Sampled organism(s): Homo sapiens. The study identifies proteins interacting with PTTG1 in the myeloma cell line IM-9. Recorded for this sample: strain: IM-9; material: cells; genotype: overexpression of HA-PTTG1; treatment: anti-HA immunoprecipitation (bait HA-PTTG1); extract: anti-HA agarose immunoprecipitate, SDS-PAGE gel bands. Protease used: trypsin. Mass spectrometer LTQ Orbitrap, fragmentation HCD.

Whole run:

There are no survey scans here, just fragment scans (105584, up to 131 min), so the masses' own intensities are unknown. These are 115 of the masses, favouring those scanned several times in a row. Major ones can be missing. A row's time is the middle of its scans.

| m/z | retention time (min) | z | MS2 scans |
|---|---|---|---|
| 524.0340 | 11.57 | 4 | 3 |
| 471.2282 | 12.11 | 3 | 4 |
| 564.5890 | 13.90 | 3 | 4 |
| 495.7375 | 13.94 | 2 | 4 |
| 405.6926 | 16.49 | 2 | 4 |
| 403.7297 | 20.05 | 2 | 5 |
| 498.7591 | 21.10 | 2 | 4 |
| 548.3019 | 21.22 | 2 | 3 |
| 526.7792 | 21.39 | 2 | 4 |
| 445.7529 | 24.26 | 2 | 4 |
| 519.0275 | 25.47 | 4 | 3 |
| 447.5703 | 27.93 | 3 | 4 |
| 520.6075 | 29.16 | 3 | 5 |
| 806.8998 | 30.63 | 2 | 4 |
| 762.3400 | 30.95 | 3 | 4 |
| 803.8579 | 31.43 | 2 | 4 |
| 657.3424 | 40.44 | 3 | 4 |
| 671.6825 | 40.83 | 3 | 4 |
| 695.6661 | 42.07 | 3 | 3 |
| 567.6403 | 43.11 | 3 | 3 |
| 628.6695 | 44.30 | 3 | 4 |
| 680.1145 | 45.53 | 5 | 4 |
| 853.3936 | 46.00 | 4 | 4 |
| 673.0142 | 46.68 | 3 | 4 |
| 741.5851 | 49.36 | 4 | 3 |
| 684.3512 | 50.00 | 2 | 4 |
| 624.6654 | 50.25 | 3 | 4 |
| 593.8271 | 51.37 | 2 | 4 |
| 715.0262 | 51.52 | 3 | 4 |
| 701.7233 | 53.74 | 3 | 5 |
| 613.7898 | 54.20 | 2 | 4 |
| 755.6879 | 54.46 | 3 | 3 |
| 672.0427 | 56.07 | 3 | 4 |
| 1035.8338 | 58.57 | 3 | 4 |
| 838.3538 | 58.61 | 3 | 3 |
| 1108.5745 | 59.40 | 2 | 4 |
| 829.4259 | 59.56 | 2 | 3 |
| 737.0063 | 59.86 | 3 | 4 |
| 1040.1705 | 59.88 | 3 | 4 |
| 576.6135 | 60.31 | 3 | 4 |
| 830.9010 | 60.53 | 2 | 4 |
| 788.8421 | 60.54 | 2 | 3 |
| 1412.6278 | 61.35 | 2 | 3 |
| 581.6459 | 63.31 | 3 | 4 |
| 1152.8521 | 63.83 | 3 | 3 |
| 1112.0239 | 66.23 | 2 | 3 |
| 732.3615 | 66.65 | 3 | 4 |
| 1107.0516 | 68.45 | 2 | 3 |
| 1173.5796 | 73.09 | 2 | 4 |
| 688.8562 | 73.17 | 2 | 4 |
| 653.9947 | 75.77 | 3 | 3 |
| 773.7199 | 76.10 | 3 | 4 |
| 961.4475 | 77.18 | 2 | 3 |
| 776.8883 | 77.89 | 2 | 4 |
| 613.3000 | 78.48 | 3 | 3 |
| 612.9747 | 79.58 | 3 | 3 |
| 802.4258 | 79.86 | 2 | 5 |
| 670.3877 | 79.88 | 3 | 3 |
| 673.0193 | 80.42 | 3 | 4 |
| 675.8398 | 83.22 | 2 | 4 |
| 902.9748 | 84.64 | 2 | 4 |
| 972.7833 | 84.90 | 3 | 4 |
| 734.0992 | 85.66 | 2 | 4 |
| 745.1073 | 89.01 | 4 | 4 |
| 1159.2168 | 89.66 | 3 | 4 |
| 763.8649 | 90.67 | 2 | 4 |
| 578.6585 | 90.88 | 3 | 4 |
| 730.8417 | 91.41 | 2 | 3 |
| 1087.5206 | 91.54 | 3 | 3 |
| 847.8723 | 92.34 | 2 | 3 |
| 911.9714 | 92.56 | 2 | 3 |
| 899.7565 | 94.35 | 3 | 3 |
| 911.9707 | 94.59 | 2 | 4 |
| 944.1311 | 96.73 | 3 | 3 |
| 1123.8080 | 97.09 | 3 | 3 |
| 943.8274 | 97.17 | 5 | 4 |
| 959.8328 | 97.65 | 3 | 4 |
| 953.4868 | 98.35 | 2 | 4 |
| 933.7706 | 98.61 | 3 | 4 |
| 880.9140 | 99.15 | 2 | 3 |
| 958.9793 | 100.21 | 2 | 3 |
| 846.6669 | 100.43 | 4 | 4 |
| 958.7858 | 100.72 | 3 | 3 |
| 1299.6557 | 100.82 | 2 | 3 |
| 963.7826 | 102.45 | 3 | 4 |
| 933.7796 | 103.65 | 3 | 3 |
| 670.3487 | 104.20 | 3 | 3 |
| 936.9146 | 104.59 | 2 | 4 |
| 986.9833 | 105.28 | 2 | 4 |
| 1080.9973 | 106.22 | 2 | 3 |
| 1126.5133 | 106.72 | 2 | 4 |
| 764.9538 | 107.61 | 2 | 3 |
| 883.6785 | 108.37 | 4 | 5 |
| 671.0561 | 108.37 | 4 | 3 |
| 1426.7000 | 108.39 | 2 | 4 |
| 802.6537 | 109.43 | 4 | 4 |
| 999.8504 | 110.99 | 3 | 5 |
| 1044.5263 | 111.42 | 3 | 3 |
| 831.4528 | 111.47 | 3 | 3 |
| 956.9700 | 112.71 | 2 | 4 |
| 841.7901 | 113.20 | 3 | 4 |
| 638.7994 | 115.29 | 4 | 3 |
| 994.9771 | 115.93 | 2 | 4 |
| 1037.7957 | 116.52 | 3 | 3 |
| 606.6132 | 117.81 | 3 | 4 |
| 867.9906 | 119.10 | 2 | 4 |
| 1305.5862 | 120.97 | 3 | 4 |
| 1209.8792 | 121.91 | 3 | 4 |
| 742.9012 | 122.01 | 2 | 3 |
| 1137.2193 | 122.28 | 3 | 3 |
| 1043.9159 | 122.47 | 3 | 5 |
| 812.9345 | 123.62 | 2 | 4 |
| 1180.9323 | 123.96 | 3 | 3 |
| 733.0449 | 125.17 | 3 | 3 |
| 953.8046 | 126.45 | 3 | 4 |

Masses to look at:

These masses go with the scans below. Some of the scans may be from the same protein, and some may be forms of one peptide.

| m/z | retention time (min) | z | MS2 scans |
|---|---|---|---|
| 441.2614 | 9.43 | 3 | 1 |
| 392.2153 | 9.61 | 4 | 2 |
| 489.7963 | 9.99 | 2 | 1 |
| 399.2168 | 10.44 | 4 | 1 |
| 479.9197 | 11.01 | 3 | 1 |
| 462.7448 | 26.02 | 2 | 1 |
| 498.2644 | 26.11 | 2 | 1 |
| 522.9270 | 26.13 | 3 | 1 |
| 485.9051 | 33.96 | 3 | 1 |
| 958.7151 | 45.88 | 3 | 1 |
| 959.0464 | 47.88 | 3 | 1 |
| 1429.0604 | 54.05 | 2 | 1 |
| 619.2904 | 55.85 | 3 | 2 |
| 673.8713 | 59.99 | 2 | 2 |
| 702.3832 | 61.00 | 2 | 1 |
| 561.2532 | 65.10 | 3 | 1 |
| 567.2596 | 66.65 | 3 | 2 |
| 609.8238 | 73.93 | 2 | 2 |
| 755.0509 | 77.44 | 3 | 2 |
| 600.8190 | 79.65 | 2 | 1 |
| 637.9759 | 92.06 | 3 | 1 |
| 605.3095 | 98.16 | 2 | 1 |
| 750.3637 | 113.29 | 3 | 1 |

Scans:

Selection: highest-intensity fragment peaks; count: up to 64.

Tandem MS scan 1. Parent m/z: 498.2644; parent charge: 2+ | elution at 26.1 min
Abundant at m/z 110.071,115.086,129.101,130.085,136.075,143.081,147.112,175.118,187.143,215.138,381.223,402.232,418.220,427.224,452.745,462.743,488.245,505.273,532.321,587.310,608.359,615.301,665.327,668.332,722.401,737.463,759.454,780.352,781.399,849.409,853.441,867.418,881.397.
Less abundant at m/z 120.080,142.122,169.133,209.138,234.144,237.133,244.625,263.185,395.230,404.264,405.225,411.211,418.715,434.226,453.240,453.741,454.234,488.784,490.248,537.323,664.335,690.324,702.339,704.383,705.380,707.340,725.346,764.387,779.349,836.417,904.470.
Assignment: AAMNARPHK
Match probability: 0.99
Next best: n/a
Fragment annotation: 110.071: immonium H | 115.086: a2+ | 129.101: y1-H2O+ | 130.085: y1-NH3+ | 143.081: b2+ | 147.112: y1+ | 381.223: y3+ | 418.715: y7-NH3++ | 427.224: y7++ | 454.234: y8-NH3++ | 462.743: y8++ | 537.323: y4+ | 608.359: y5+ | 615.301: b6+ | 705.380: y6-NH3+ | 722.401: y6+ | 836.417: y7-NH3+ | 849.409: b8+ | 853.441: y7+

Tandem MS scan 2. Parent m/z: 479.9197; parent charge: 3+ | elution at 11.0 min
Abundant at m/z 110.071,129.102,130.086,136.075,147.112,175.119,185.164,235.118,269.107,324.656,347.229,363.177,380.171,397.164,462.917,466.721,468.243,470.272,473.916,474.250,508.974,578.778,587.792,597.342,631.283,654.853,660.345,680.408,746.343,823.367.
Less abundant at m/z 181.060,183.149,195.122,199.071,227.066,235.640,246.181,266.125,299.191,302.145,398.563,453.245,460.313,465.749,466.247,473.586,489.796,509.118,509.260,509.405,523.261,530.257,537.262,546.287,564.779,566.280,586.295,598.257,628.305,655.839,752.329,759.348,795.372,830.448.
Assignment: EDSQRPGAHLTVK
Match probability: 0.99
Next best: n/a
Fragment annotation: 110.071: immonium H | 129.102: y1-H2O+ | 130.086: y1-NH3+ | 147.112: y1+ | 227.066: b2-H2O+ | 246.181: y2+ | 266.125: internal GAH | 299.191: y5++ | 347.229: y3+ | 363.177: internal PGAH | 398.563: y11+++ | 460.313: y4+ | 473.916: prec-H2O+++ | 474.250: prec-NH3+++ | 489.796: y9++ | 537.262: b10-H2O++ | 587.792: b11-H2O++ | 597.342: y11++ | 598.257: b5-H2O+ | 654.853: y12++ | 752.329: b7-H2O+ | 823.367: b8-H2O+

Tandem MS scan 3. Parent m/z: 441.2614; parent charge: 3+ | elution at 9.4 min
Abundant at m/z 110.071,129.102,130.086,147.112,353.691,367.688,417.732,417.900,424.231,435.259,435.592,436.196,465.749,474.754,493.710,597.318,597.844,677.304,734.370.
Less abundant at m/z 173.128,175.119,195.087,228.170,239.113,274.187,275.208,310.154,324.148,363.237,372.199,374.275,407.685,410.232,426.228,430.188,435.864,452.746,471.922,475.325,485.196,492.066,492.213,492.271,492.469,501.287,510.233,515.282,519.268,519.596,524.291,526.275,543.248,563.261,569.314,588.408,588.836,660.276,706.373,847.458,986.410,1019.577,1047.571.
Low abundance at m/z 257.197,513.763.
Assignment: SQRPGAHLTVKK
Match probability: 0.99
Next best: n/a
Fragment annotation: 110.071: immonium H | 129.102: y1-H2O+ | 130.086: y1-NH3+ | 147.112: y1+ | 228.170: internal VK | 257.197: y2-H2O+ | 275.208: y2+ | 363.237: y6++ | 367.688: b7++ | 372.199: b3+ | 374.275: y3+ | 424.231: b8++ | 435.259: prec-H2O+++ | 435.592: prec-H2O+++ M+1 | 465.749: b9-H2O++ | 474.754: b9++ | 475.325: y4+ | 515.282: b10-H2O++ | 524.291: b10++ | 526.275: b5+ | 588.408: y5+ | 706.373: a7+ | 734.370: b7+ | 847.458: b8+ | 1019.577: a10+ | 1047.571: b10+

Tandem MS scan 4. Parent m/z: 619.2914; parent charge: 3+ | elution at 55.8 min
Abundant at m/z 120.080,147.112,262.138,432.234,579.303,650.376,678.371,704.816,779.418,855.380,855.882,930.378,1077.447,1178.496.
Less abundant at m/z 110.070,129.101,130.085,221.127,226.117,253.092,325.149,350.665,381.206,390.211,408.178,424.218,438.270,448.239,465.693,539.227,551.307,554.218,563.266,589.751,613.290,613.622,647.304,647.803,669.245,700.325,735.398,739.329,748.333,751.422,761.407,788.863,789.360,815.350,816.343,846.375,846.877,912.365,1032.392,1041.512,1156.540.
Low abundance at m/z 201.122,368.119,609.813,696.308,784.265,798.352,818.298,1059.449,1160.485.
Assignment: RGFAFVTFDDHDSVDK
Match probability: 0.99
Next best: n/a
Fragment annotation: 110.070: immonium H | 120.080: immonium F | 129.101: y1-H2O+ | 130.085: y1-NH3+ | 147.112: y1+ | 201.122: internal VT | 253.092: internal DH | 262.138: y2+ | 350.665: y6++ | 368.119: internal DDH | 381.206: b7-H2O++ | 390.211: b7++ | 408.178: y7++ | 432.234: b4+ | 448.239: y4+ | 465.693: y8++ | 539.227: y9++ | 551.307: a5+ | 563.266: y5+ | 579.303: b5+ | 589.751: y10++ | 613.290: prec-H2O+++ | 613.622: prec-H2O+++ M+1 | 647.304: b11++ | 647.803: b11++ M+1 | 650.376: a6+ | 678.371: b6+ | 696.308: b12-NH3++ | 700.325: y6+ | 704.816: b12++ | 739.329: b13-H2O++ | 748.333: b13++ | 751.422: a7+ | 761.407: b7-H2O+ | 779.418: b7+ | 788.863: b14-H2O++ | 789.360: b14-NH3++ | 815.350: y7+ | 846.375: b15-H2O++ | 846.877: b15-H2O++ M+1 | 855.380: b15++ | 855.882: b15++ M+1 | 912.365: y8-H2O+ | 930.378: y8+ | 1041.512: b9+ | 1077.447: y9+ | 1156.540: b10+ | 1160.485: y10-H2O+ | 1178.496: y10+

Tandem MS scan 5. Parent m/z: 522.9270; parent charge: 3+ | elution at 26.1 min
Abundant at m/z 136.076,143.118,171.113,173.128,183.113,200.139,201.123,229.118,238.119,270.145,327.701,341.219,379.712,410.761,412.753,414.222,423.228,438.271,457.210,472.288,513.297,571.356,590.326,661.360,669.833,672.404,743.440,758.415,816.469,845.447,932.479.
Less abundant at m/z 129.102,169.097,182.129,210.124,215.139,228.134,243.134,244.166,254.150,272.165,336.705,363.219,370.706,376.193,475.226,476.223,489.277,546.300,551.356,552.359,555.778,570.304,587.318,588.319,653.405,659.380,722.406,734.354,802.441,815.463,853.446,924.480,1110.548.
Assignment: VEEVDAAMNARPHK
Match probability: 0.80
Next best: n/a
Fragment annotation: 129.102: y1-H2O+ | 201.123: a2+ | 229.118: b2+ | 555.778: y10++ | 669.833: y12++ | 722.406: y6+ | 734.354: y13++ | 853.446: y7+ | 924.480: y8+ | 1110.548: y10+

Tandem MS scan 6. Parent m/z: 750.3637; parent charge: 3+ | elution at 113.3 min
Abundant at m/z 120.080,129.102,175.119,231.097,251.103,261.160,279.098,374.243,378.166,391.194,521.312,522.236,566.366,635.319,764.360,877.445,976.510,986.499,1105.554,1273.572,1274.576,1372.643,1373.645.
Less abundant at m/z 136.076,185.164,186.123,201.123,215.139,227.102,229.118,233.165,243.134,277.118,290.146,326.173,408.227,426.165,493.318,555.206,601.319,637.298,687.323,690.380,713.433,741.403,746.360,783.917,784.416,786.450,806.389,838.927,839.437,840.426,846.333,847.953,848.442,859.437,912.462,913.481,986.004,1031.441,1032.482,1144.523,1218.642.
Assignment: DYFEQYGKIEVIEIMTDR
Match probability: 0.99
Next best: n/a
Fragment annotation: 120.080: immonium F | 136.076: immonium Y | 175.119: y1+ | 186.123: internal GK | 201.123: internal EV-CO | 215.139: internal IE-CO | 229.118: internal EV | 243.134: internal IE | 251.103: a2+ | 277.118: internal FE | 279.098: b2+ | 290.146: y2+ | 391.194: y3+ | 426.165: b3+ | 522.236: y4+ | 555.206: b4+ | 635.319: y5+ | 637.298: b10++ | 746.360: y6-H2O+ | 764.360: y6+ | 783.917: y13++ | 784.416: y13++ M+1 | 838.927: y14-H2O++ | 839.437: y14-NH3++ | 846.333: b6+ | 847.953: y14++ | 859.437: y7-H2O+ | 877.445: y7+ | 912.462: y15++ | 976.510: y8+ | 986.004: y16++ | 986.499: y16++ M+1 | 1031.441: b8+ | 1105.554: y9+ | 1144.523: b9+ | 1218.642: y10+ | 1273.572: b10+ | 1274.576: b10+ M+1 | 1372.643: b11+ | 1373.645: b11+ M+1

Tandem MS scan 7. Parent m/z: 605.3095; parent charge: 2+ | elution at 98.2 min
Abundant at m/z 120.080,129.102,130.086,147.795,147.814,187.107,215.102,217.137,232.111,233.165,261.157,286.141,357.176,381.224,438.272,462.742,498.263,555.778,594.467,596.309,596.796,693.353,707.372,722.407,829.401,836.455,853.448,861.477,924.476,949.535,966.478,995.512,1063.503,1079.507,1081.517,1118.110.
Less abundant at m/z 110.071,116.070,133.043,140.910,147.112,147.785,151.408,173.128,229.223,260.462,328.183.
Against scan 1, the neutral mass is about 214.09 Da heavier. The peaks in common include scan 1's y1+, y3+, y6+, y7+ and y8++. Moved by the same mass: scan 1's b2+ to 357.176 (b4+ here), b6+ to 829.401 (b8+ here), b8+ to 1063.503 (b10+ here).
Assignment: VDAAMNARPHK
Match probability: 0.99
Next best: n/a
Fragment annotation: 110.071: immonium H | 129.102: y1-H2O+ | 130.086: y1-NH3+ | 147.112: y1+ | 187.107: a2+ | 215.102: b2+ | 286.141: b3+ | 357.176: b4+ | 381.224: y3+ | 462.742: y8++ | 498.263: y9++ | 555.778: y10++ | 596.309: prec-H2O++ | 596.796: prec-NH3++ | 722.407: y6+ | 829.401: b8+ | 853.448: y7+ | 924.476: y8+ | 995.512: y9+ | 1063.503: b10+

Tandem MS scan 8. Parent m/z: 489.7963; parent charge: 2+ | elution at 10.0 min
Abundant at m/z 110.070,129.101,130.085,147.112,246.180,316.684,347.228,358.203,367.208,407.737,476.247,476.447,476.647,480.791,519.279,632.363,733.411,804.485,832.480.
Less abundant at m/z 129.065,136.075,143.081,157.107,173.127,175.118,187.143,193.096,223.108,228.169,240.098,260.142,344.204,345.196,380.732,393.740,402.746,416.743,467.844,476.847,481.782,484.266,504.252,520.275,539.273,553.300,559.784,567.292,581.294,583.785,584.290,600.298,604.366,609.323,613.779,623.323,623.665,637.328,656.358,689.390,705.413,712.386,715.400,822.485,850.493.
Relative to scan 2, the neutral mass is about 459.16 Da lighter. The peaks in common include scan 2's y1+, y2+ and y3+.
Assignment: RPGAHLTVK
Match probability: 0.98
Next best: n/a
Fragment annotation: 110.070: immonium H | 129.065: internal GA | 129.101: y1-H2O+ | 130.085: y1-NH3+ | 147.112: y1+ | 228.169: y2-H2O+ | 246.180: y2+ | 260.142: b5++ | 316.684: b6++ | 347.228: y3+ | 358.203: b7-H2O++ | 367.208: b7++ | 402.746: y8-H2O++ | 407.737: b8-H2O++ | 416.743: b8++ | 480.791: prec-H2O++ | 519.279: b5+ | 604.366: a6+ | 632.363: b6+ | 705.413: a7+ | 715.400: b7-H2O+ | 733.411: b7+ | 804.485: a8+ | 822.485: y8+ | 832.480: b8+

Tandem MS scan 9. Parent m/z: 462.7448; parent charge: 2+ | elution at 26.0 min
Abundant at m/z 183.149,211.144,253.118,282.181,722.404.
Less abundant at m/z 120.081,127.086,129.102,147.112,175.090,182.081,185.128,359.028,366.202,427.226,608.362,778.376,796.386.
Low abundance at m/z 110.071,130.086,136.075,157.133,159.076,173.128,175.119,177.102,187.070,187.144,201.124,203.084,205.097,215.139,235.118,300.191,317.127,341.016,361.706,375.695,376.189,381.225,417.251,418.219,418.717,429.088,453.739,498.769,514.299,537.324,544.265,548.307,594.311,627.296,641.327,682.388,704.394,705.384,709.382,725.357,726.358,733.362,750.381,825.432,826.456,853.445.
Against scan 1, this peptide measures about 71.04 Da lighter. Shared peaks include that scan's y1+, y3+, y4+, y5+, y6+, y7+ and y7++. Shifted by that mass: that scan's b6+ to 544.265 (b5+ here), b8+ to 778.376 (b7+ here).
Assignment: AMNARPHK
Match probability: 0.99
Next best: n/a
Fragment annotation: 110.071: immonium H | 129.102: y1-H2O+ | 130.086: y1-NH3+ | 147.112: y1+ | 175.090: a2+ | 203.084: b2+ | 317.127: b3+ | 361.706: y6++ | 381.225: y3+ | 418.717: y7-NH3++ | 427.226: y7++ | 453.739: prec-H2O++ | 537.324: y4+ | 544.265: b5+ | 608.362: y5+ | 705.384: y6-NH3+ | 722.404: y6+ | 750.381: a7+ | 778.376: b7+ | 853.445: y7+

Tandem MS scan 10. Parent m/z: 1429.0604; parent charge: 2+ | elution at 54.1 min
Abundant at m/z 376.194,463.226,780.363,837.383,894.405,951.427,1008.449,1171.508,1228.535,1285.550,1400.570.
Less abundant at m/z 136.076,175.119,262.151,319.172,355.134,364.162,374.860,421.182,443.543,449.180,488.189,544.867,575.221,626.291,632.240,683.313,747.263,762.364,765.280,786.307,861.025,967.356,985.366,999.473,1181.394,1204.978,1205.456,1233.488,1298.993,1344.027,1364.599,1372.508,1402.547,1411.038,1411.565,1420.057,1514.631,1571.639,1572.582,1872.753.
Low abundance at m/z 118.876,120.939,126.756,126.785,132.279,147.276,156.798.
Assignment: GGGGYGGSGDGYN(-17.03)GFGNDGGYGGGGPGYSGGSR
Match probability: 0.70
Next best: n/a
Fragment annotation: 136.076: immonium Y | 175.119: y1+ | 262.151: y2+ | 319.172: y3+ | 376.194: y4+ | 421.182: a6+ | 449.180: b6+ | 463.226: y5+ | 488.189: b7-H2O+ | 575.221: b8-H2O+ | 626.291: y6+ | 632.240: b9-H2O+ | 683.313: y7+ | 747.263: b10-H2O+ | 765.280: b10+ | 780.363: y8+ | 837.383: y9+ | 894.405: y10+ | 951.427: y11+ | 967.356: b12-H2O+ | 985.366: b12+ | 1008.449: y12+ | 1171.508: y13+ | 1204.978: y27++ | 1228.535: y14+ | 1233.488: y28++ | 1285.550: y15+ | 1400.570: y16+ | 1420.057: prec-H2O++ | 1514.631: y17+ | 1571.639: y18+ | 1572.582: b18+ | 1872.753: y21+

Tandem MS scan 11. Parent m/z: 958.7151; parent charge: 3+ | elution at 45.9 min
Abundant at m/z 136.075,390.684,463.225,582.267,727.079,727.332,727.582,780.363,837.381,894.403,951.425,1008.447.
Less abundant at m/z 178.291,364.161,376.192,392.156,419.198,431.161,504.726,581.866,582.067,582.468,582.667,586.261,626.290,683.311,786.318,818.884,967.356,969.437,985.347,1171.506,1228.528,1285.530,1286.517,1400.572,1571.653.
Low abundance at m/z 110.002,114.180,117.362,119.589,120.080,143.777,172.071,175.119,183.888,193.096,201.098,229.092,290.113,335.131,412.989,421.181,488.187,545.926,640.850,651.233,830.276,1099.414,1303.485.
Assignment: GGGGYGGSGDGYNGFGNDGGYGGGGPGYSGGSR
Match probability: 0.99
Next best: n/a
Fragment annotation: 120.080: immonium F | 136.075: immonium Y | 172.071: b3+ | 175.119: y1+ | 201.098: a4+ | 229.092: b4+ | 335.131: internal GYN | 364.161: a5+ | 376.192: y4+ | 390.684: y8++ | 392.156: b5+ | 419.198: y9++ | 431.161: b6-H2O+ | 463.225: y5+ | 488.187: b7-H2O+ | 504.726: y12++ | 586.261: y13++ | 626.290: y6+ | 683.311: y7+ | 780.363: y8+ | 786.318: y18++ | 837.381: y9+ | 894.403: y10+ | 951.425: y11+ | 967.356: b12-H2O+ | 985.347: b12+ | 1008.447: y12+ | 1099.414: b13+ | 1171.506: y13+ | 1228.528: y14+ | 1303.485: b15+ | 1400.572: y16+ | 1571.653: y18+

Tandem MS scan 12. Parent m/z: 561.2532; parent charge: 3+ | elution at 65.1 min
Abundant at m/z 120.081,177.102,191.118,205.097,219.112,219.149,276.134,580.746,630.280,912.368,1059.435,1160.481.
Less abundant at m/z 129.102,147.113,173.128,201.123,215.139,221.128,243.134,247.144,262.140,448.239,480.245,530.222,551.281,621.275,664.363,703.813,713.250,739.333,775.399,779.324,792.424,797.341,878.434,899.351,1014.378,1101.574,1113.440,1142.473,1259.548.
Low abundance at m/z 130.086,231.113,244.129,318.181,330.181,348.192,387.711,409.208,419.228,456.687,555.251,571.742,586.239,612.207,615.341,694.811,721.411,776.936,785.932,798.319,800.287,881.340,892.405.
Assignment: GFAFVTFDD(-18.01)HDSVDK
Match probability: 0.40
Next best: GFAFVTFDDHD(-18.01)SVDK (0.40); GFAFVTFD(-18.01)DHDSVDK (0.05)
The peaks do not settle the modification site.
Fragment annotation under the best match: 120.081: immonium F | 129.102: y1-H2O+ | 130.086: y1-NH3+ | 147.113: y1+ | 173.128: internal VT-CO | 177.102: a2+ | 191.118: internal FA-CO | 201.123: internal VT | 205.097: b2+ | 219.112: internal FA | 219.149: internal FV-CO | 244.129: y2-H2O+ | 247.144: internal FV | 262.140: y2+ | 276.134: b3+ | 318.181: internal AFV | 330.181: internal FVT-H2O | 348.192: internal FVT | 419.228: internal AFVT | 448.239: y4+ | 456.687: y8++ | 530.222: y9++ | 555.251: prec-H2O+++ | 571.742: y10-H2O++ | 580.746: y10++ | 621.275: y11-H2O++ | 630.280: y11++ | 694.811: y12-H2O++ | 703.813: y12++ | 739.333: y13++ | 779.324: y7-H2O+ | 797.341: y7+ | 912.368: y8+ | 1059.435: y9+ | 1142.473: y10-H2O+ | 1160.481: y10+ | 1259.548: y11+

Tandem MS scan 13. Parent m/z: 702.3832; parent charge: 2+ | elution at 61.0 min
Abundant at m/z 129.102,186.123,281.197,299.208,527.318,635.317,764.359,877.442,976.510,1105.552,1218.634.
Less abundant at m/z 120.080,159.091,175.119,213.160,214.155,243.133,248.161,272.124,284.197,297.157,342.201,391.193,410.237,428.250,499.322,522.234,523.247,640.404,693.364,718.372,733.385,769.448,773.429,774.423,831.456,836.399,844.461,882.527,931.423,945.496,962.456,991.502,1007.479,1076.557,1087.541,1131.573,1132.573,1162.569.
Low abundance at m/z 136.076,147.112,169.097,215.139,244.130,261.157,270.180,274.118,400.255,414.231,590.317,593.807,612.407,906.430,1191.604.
Relative to scan 6, this peptide measures about 845.32 Da lighter. Shared peaks include scan 6's y3+, y4+, y5+, y6+, y7+, y8+, y9+ and y10+. Moved by the same mass: that scan's b8+ to 186.123 (b2+ here), b9+ to 299.208 (b3+ here), b10+ to 428.250 (b4+ here), b11+ to 527.318 (b5+ here).
Assignment: GKIEVIEIMTDR
Match probability: 0.99
Next best: n/a
Fragment annotation: 169.097: b2-NH3+ | 175.119: y1+ | 186.123: b2+ | 213.160: internal VI | 215.139: internal IE-CO | 243.133: internal IE | 281.197: b3-H2O+ | 299.208: b3+ | 342.201: internal IEV | 391.193: y3+ | 400.255: a4+ | 410.237: b4-H2O+ | 428.250: b4+ | 499.322: a5+ | 522.234: y4+ | 527.318: b5+ | 612.407: a6+ | 635.317: y5+ | 640.404: b6+ | 764.359: y6+ | 769.448: b7+ | 877.442: y7+ | 882.527: b8+ | 976.510: y8+ | 1087.541: y9-H2O+ | 1105.552: y9+ | 1218.634: y10+

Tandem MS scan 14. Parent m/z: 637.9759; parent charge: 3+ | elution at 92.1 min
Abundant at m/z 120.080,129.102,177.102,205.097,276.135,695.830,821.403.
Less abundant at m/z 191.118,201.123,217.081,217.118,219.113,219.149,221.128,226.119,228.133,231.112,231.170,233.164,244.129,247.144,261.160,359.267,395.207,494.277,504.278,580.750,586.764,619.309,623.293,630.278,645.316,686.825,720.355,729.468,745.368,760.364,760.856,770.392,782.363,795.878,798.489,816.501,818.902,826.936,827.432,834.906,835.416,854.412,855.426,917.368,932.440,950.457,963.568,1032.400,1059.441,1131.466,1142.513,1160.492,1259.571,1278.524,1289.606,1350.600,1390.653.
Assignment: GFAFVTFDDHDSVDKIV
Match probability: 0.99
Next best: n/a
Fragment annotation: 120.080: immonium F | 177.102: a2+ | 191.118: internal FA-CO | 201.123: internal VT | 205.097: b2+ | 219.113: internal FA | 219.149: internal FV-CO | 231.170: y2+ | 244.129: internal DK | 247.144: internal FV | 276.135: b3+ | 359.267: y3+ | 645.316: y11++ | 686.825: y12-H2O++ | 695.830: y12++ | 745.368: y13++ | 770.392: b7+ | 818.902: y14++ | 854.412: y15++ | 1142.513: y10+ | 1289.606: y11+ | 1390.653: y12+

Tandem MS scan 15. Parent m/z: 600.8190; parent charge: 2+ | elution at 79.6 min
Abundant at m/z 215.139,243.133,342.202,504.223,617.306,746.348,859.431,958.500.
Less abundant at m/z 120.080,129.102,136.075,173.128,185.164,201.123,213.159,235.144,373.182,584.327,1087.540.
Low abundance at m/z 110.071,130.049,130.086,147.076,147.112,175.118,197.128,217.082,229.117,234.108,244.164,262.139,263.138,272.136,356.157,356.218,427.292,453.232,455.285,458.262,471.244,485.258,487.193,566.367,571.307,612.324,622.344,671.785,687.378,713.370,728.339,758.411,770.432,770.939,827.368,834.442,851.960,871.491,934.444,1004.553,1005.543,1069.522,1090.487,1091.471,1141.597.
Assignment: IEVIEIMTD(-18.01)R
Match probability: 0.80
Next best: IEVIEIMT(-18.01)DR (0.05)
The peaks do not settle the modification site.
Fragment annotation under the best match: 175.118: y1+ | 185.164: internal VI-CO | 201.123: internal EV-CO | 213.159: internal VI | 215.139: a2+ | 229.117: internal EV | 243.133: b2+ | 272.136: y2+ | 342.202: b3+ | 356.157: y3-NH3+ | 356.218: internal IEI | 373.182: y3+ | 427.292: a4+ | 455.285: b4+ | 471.244: y8-NH3++ | 487.193: y4-NH3+ | 504.223: y4+ | 584.327: b5+ | 617.306: y5+ | 728.339: y6-H2O+ | 746.348: y6+ | 859.431: y7+ | 958.500: y8+ | 1069.522: y9-H2O+ | 1087.540: y9+

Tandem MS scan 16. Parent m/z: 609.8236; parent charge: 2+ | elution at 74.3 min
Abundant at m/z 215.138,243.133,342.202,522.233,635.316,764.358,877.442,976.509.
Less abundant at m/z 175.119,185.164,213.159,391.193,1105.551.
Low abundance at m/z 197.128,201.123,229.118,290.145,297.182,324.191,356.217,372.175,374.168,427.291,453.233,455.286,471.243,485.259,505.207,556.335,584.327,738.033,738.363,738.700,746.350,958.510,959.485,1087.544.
Relative to scan 13, the neutral mass is about 185.12 Da lighter. Shared peaks include scan 13's y1+, y3+, y4+, y5+, y6+, y7+, y8+ and y9+. Shifted by that mass: scan 13's b4+ to 243.133 (b2+ here), b5+ to 342.202 (b3+ here), b6+ to 455.286 (b4+ here), b7+ to 584.327 (b5+ here).
Assignment: IEVIEIMTDR
Match probability: 0.99
Next best: n/a
Fragment annotation: 175.119: y1+ | 185.164: internal VI-CO | 201.123: internal EV-CO | 213.159: internal VI | 215.138: a2+ | 229.118: internal EV | 243.133: b2+ | 290.145: y2+ | 324.191: b3-H2O+ | 342.202: b3+ | 356.217: internal IEI | 374.168: y3-NH3+ | 391.193: y3+ | 427.291: a4+ | 455.286: b4+ | 471.243: internal EVIE | 505.207: y4-NH3+ | 522.233: y4+ | 556.335: a5+ | 584.327: b5+ | 635.316: y5+ | 746.350: y6-H2O+ | 764.358: y6+ | 877.442: y7+ | 959.485: y8-NH3+ | 976.509: y8+ | 1087.544: y9-H2O+ | 1105.551: y9+

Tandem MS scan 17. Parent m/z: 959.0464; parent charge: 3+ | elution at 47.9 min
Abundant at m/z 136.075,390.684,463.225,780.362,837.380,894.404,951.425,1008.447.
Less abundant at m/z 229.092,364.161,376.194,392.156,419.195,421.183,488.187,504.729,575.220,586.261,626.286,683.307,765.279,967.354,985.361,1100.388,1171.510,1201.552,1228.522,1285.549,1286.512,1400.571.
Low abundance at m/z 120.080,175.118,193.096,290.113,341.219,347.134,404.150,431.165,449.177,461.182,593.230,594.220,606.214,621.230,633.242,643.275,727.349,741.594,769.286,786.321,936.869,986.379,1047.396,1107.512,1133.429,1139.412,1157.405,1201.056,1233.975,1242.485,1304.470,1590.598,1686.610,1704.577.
Against scan 11, the neutral mass is about 0.99 Da heavier. The peaks in common include that scan's y11+, y12+, y12++, y13+, y13++, y14+, y16+ and y18++. Shifted by that mass: scan 11's b13+ to 1100.388, b15+ to 1304.470.
Assignment: GGGGYGGSGDGYN(+0.98)GFGNDGGYGGGGPGYSGGSR
Match probability: 0.99
Next best: n/a
Fragment annotation: 120.080: immonium F | 136.075: immonium Y | 175.118: y1+ | 229.092: b4+ | 364.161: a5+ | 376.194: y4+ | 390.684: y8++ | 392.156: b5+ | 419.195: y9++ | 421.183: a6+ | 431.165: b6-H2O+ | 449.177: b6+ | 463.225: y5+ | 488.187: b7-H2O+ | 504.729: y12++ | 575.220: b8-H2O+ | 586.261: y13++ | 593.230: b8+ | 626.286: y6+ | 643.275: y15++ | 683.307: y7+ | 765.279: b10+ | 780.362: y8+ | 786.321: y18++ | 837.380: y9+ | 894.404: y10+ | 936.869: y21-H2O++ | 951.425: y11+ | 967.354: b12-H2O+ | 985.361: b12+ | 1008.447: y12+ | 1100.388: b13+ | 1133.429: y25-NH3++ | 1157.405: b14+ | 1171.510: y13+ | 1228.522: y14+ | 1233.975: y28-NH3++ | 1242.485: y28++ | 1285.549: y15+ | 1304.470: b15+ | 1400.571: y16+ | 1686.610: b20-H2O+

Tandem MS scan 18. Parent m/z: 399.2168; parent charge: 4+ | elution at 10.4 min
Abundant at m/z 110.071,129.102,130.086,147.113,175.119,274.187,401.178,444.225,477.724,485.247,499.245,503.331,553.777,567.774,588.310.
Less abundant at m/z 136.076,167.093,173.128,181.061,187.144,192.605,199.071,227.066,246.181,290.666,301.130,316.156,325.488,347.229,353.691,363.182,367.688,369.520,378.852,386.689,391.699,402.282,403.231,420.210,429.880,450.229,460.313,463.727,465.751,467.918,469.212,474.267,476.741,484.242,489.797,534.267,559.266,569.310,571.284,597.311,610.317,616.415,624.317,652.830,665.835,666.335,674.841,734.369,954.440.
Relative to scan 2, this peptide measures about 156.10 Da heavier. The peaks in common include that scan's y1+, y2+, y3+, y4+ and y9++.
Assignment: REDSQRPGAHLTVK
Match probability: 0.99
Next best: n/a
Fragment annotation: 110.071: immonium H | 129.102: y1-H2O+ | 130.086: y1-NH3+ | 147.113: y1+ | 246.181: y2+ | 347.229: y3+ | 378.852: b10+++ | 386.689: b6++ | 401.178: b3+ | 403.231: y8-NH3++ | 450.229: b12+++ | 460.313: y4+ | 463.727: b8++ | 489.797: y9++ | 499.245: b9++ | 559.266: b10-NH3++ | 567.774: b10++ | 624.317: b11++ | 665.835: b12-H2O++ | 666.335: b12-H2O++ M+1 | 674.841: b12++

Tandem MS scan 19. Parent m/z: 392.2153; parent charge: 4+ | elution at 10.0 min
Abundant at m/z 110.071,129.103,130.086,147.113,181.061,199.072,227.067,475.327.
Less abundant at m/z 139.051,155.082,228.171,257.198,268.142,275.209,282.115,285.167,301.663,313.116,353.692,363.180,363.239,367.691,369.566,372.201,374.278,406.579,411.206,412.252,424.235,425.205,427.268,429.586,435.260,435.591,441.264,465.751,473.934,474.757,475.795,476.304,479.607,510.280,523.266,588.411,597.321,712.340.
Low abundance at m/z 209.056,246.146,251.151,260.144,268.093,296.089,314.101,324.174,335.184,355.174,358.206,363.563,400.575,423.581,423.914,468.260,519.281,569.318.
Against scan 2, this peptide measures about 128.09 Da heavier. Shared peaks include scan 2's y1+. Moved by the same mass, divided by the ion's charge: that scan's y2+ to 374.278 (y3+ here), y3+ to 475.327 (y4+ here), y4+ to 588.411 (y5+ here), y5++ to 363.239 (y6++ here), y11+++ to 441.264 (y12+++ here).
Assignment: EDSQRPGAHLTVKK
Match probability: 0.99
Next best: n/a
Fragment annotation: 110.071: immonium H | 129.103: y1-H2O+ | 130.086: y1-NH3+ | 147.113: y1+ | 227.067: b2-H2O+ | 257.198: y2-H2O+ | 275.209: y2+ | 314.101: b3-H2O+ | 363.180: internal PGAH | 363.239: y6++ | 369.566: y10+++ | 372.201: internal SQR | 374.278: y3+ | 412.252: y11+++ | 427.268: y8++ | 441.264: y12+++ | 475.327: y4+ | 475.795: y9++ | 479.607: y13+++ | 588.411: y5+

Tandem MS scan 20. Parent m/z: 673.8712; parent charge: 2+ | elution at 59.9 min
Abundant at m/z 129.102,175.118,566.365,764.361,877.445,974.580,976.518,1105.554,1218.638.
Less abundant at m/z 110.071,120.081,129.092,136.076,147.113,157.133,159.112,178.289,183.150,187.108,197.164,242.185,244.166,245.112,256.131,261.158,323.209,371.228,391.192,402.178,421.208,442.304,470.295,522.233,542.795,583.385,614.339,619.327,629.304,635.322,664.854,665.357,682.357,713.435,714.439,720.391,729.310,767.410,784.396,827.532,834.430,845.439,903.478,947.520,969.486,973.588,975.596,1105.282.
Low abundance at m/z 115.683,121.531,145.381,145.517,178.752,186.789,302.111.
Compared with scan 13, the neutral mass is about 57.02 Da lighter. Shared peaks include scan 13's y3+, y4+, y5+, y6+, y7+, y8+, y9+ and y10+. Moved by the same mass: scan 13's b3+ to 242.185 (b2+ here), b4+ to 371.228 (b3+ here), b5+ to 470.295 (b4+ here), b6+ to 583.385 (b5+ here).
Assignment: KIEVIEIMTDR
Match probability: 0.99
Next best: n/a
Fragment annotation: 175.118: y1+ | 242.185: b2+ | 371.228: b3+ | 391.192: y3+ | 442.304: a4+ | 470.295: b4+ | 522.233: y4+ | 583.385: b5+ | 635.322: y5+ | 665.357: prec-NH3++ | 764.361: y6+ | 877.445: y7+ | 976.518: y8+ | 1105.554: y9+ | 1218.638: y10+

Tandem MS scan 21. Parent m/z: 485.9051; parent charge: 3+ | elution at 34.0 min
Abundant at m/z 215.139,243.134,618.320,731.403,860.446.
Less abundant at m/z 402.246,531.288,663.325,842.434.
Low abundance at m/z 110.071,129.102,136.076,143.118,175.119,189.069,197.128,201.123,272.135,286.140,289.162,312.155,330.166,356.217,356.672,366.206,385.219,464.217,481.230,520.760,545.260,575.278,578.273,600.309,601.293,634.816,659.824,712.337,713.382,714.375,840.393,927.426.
Assignment: HLRDYFEQYGK
Match probability: 0.50
Next best: n/a
Fragment annotation: 110.071: immonium H | 129.102: y1-H2O+ | 136.076: immonium Y | 481.230: b7++ | 545.260: b8++ | 659.824: y10++

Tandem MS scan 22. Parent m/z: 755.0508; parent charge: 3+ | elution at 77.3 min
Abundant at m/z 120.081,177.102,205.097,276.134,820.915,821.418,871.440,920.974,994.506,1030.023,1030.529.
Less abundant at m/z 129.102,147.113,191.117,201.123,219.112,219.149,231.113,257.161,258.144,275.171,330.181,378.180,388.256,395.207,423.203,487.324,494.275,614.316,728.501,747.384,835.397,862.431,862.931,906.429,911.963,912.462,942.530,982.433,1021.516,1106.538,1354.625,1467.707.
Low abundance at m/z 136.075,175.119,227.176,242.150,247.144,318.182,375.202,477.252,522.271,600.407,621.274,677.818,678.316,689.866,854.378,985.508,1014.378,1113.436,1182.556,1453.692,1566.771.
Assignment: GFAFVTFDD(-18.01)HDSVDKIVIQK
Match probability: 0.35
Next best: GFAFVTFDDHD(-18.01)SVDKIVIQK (0.20); GFAFVTFDDHDSVD(-18.01)KIVIQK (0.20); GFAFVTFDDHDS(-18.01)VDKIVIQK (0.05)
The peaks do not settle the modification site.
Fragment annotation under the best match: 120.081: immonium F | 129.102: y1-H2O+ | 147.113: y1+ | 177.102: a2+ | 191.117: internal FA-CO | 201.123: internal VT | 205.097: b2+ | 219.112: internal FA | 219.149: internal FV-CO | 242.150: internal IQ | 247.144: internal FV | 257.161: y2-H2O+ | 258.144: y2-NH3+ | 275.171: y2+ | 276.134: b3+ | 318.182: internal AFV | 388.256: y3+ | 395.207: a4+ | 423.203: b4+ | 487.324: y4+ | 494.275: a5+ | 522.271: b5+ | 600.407: y5+ | 689.866: y12++ | 728.501: y6+ | 747.384: y13++ | 820.915: y14++ | 821.418: y14++ M+1 | 862.431: y15-H2O++ | 862.931: y15-NH3++ | 871.440: y15++ | 911.963: y16-H2O++ | 912.462: y16-NH3++ | 920.974: y16++ | 982.433: b9+ | 985.508: y17-H2O++ | 994.506: y17++ | 1021.516: y18-NH3++ | 1030.023: y18++ | 1030.529: y18++ M+1

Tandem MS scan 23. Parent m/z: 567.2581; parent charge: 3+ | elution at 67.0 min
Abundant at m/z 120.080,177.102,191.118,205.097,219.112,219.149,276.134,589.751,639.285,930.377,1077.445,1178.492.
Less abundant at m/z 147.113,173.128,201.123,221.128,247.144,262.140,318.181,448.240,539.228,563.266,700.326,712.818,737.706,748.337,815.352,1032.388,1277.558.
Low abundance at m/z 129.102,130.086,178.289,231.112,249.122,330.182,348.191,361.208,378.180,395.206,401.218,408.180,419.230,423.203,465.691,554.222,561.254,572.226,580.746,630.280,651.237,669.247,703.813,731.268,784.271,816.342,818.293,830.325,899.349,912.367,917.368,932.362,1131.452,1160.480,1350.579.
Compared with scan 4, this peptide measures about 156.10 Da lighter. The peaks in common include that scan's y7+, y7++, y8+, y8++, y9+, y9++, y10+ and y10++. Moved by the same mass: scan 4's b4+ to 276.134 (b3+ here), b5+ to 423.203 (b4+ here).
Assignment: GFAFVTFDDHDSVDK
Match probability: 0.99
Next best: n/a
Fragment annotation: 120.080: immonium F | 129.102: y1-H2O+ | 130.086: y1-NH3+ | 147.113: y1+ | 173.128: internal VT-CO | 177.102: a2+ | 191.118: internal FA-CO | 201.123: internal VT | 205.097: b2+ | 219.112: internal FA | 219.149: internal FV-CO | 221.128: internal TF-CO | 231.112: internal TF-H2O | 247.144: internal FV | 249.122: internal TF | 262.140: y2+ | 276.134: b3+ | 318.181: internal AFV | 330.182: internal FVT-H2O | 348.191: internal FVT | 361.208: y3+ | 395.206: a4+ | 408.180: y7++ | 419.230: internal AFVT | 423.203: b4+ | 448.240: y4+ | 465.691: y8++ | 539.228: y9++ | 561.254: prec-H2O+++ | 563.266: y5+ | 580.746: y10-H2O++ | 589.751: y10++ | 630.280: y11-H2O++ | 639.285: y11++ | 700.326: y6+ | 703.813: y12-H2O++ | 712.818: y12++ | 748.337: y13++ | 815.352: y7+ | 912.367: y8-H2O+ | 930.377: y8+ | 1077.445: y9+ | 1160.480: y10-H2O+ | 1178.492: y10+ | 1277.558: y11+

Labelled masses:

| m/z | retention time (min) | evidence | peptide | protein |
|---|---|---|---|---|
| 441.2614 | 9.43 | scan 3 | SQRPGAHLTVKK | HNRNPA1 (or a close relative) |
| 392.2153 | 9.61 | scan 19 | EDSQRPGAHLTVKK | HNRNPA1 (or a close relative) |
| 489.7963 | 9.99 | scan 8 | RPGAHLTVK | HNRNPA1 (or a close relative) |
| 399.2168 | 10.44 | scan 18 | REDSQRPGAHLTVK | HNRNPA1 (or a close relative) |
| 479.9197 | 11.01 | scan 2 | EDSQRPGAHLTVK | HNRNPA1 (or a close relative) |
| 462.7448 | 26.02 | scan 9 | AMNARPHK | HNRNPA1 (or a close relative) |
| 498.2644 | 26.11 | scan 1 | AAMNARPHK | HNRNPA1 (or a close relative) |
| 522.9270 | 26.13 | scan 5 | VEEVDAAMNARPHK (uncertain) | HNRNPA1 (or a close relative), if the peptide is right |
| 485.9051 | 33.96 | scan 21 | HLRDYFEQYGK (uncertain) | HNRNPA1 (or a close relative), if the peptide is right |
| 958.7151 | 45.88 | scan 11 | GGGGYGGSGDGYNGFGNDGGYGGGGPGYSGGSR | HNRNPA1 |
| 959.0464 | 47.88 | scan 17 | GGGGYGGSGDGYN(+0.98)GFGNDGGYGGGGPGYSGGSR | HNRNPA1 |
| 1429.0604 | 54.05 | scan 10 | GGGGYGGSGDGYN(-17.03)GFGNDGGYGGGGPGYSGGSR (uncertain) | HNRNPA1, if the peptide is right |
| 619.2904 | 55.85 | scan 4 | RGFAFVTFDDHDSVDK | HNRNPA1 (or a close relative) |
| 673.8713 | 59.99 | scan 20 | KIEVIEIMTDR | HNRNPA1 (or a close relative) |
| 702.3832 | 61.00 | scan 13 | GKIEVIEIMTDR | HNRNPA1 (or a close relative) |
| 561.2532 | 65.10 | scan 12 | GFAFVTFDD(-18.01)HDSVDK (site uncertain) | HNRNPA1 (or a close relative) |
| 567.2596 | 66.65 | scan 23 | GFAFVTFDDHDSVDK | HNRNPA1 (or a close relative) |
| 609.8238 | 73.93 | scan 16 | IEVIEIMTDR | HNRNPA1 (or a close relative) |
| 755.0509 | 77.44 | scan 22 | GFAFVTFDD(-18.01)HDSVDKIVIQK (site uncertain) | HNRNPA1 (or a close relative) |
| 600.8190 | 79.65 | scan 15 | IEVIEIMTD(-18.01)R (site uncertain) | HNRNPA1 (or a close relative) |
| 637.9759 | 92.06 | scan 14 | GFAFVTFDDHDSVDKIV | HNRNPA1 (or a close relative) |
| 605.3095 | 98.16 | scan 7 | VDAAMNARPHK | HNRNPA1 (or a close relative) |
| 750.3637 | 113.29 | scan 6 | DYFEQYGKIEVIEIMTDR | HNRNPA1 (or a close relative) |

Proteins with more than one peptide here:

- Scans 1, 2, 3, 4, 6, 7, 8, 9, 11, 12, 13, 14, 15, 16, 17, 18, 19, 20, 22 and 23: 17 peptides of Heterogeneous nuclear ribonucleoprotein A1 (HNRNPA1, P09651). These scans cover residues 68-78, 92-106, 123-140, 146-166 and 233-265 of its 372 residues. 16 of the peptides could also come from a close relative. Scans 5, 10 and 21 may belong here too.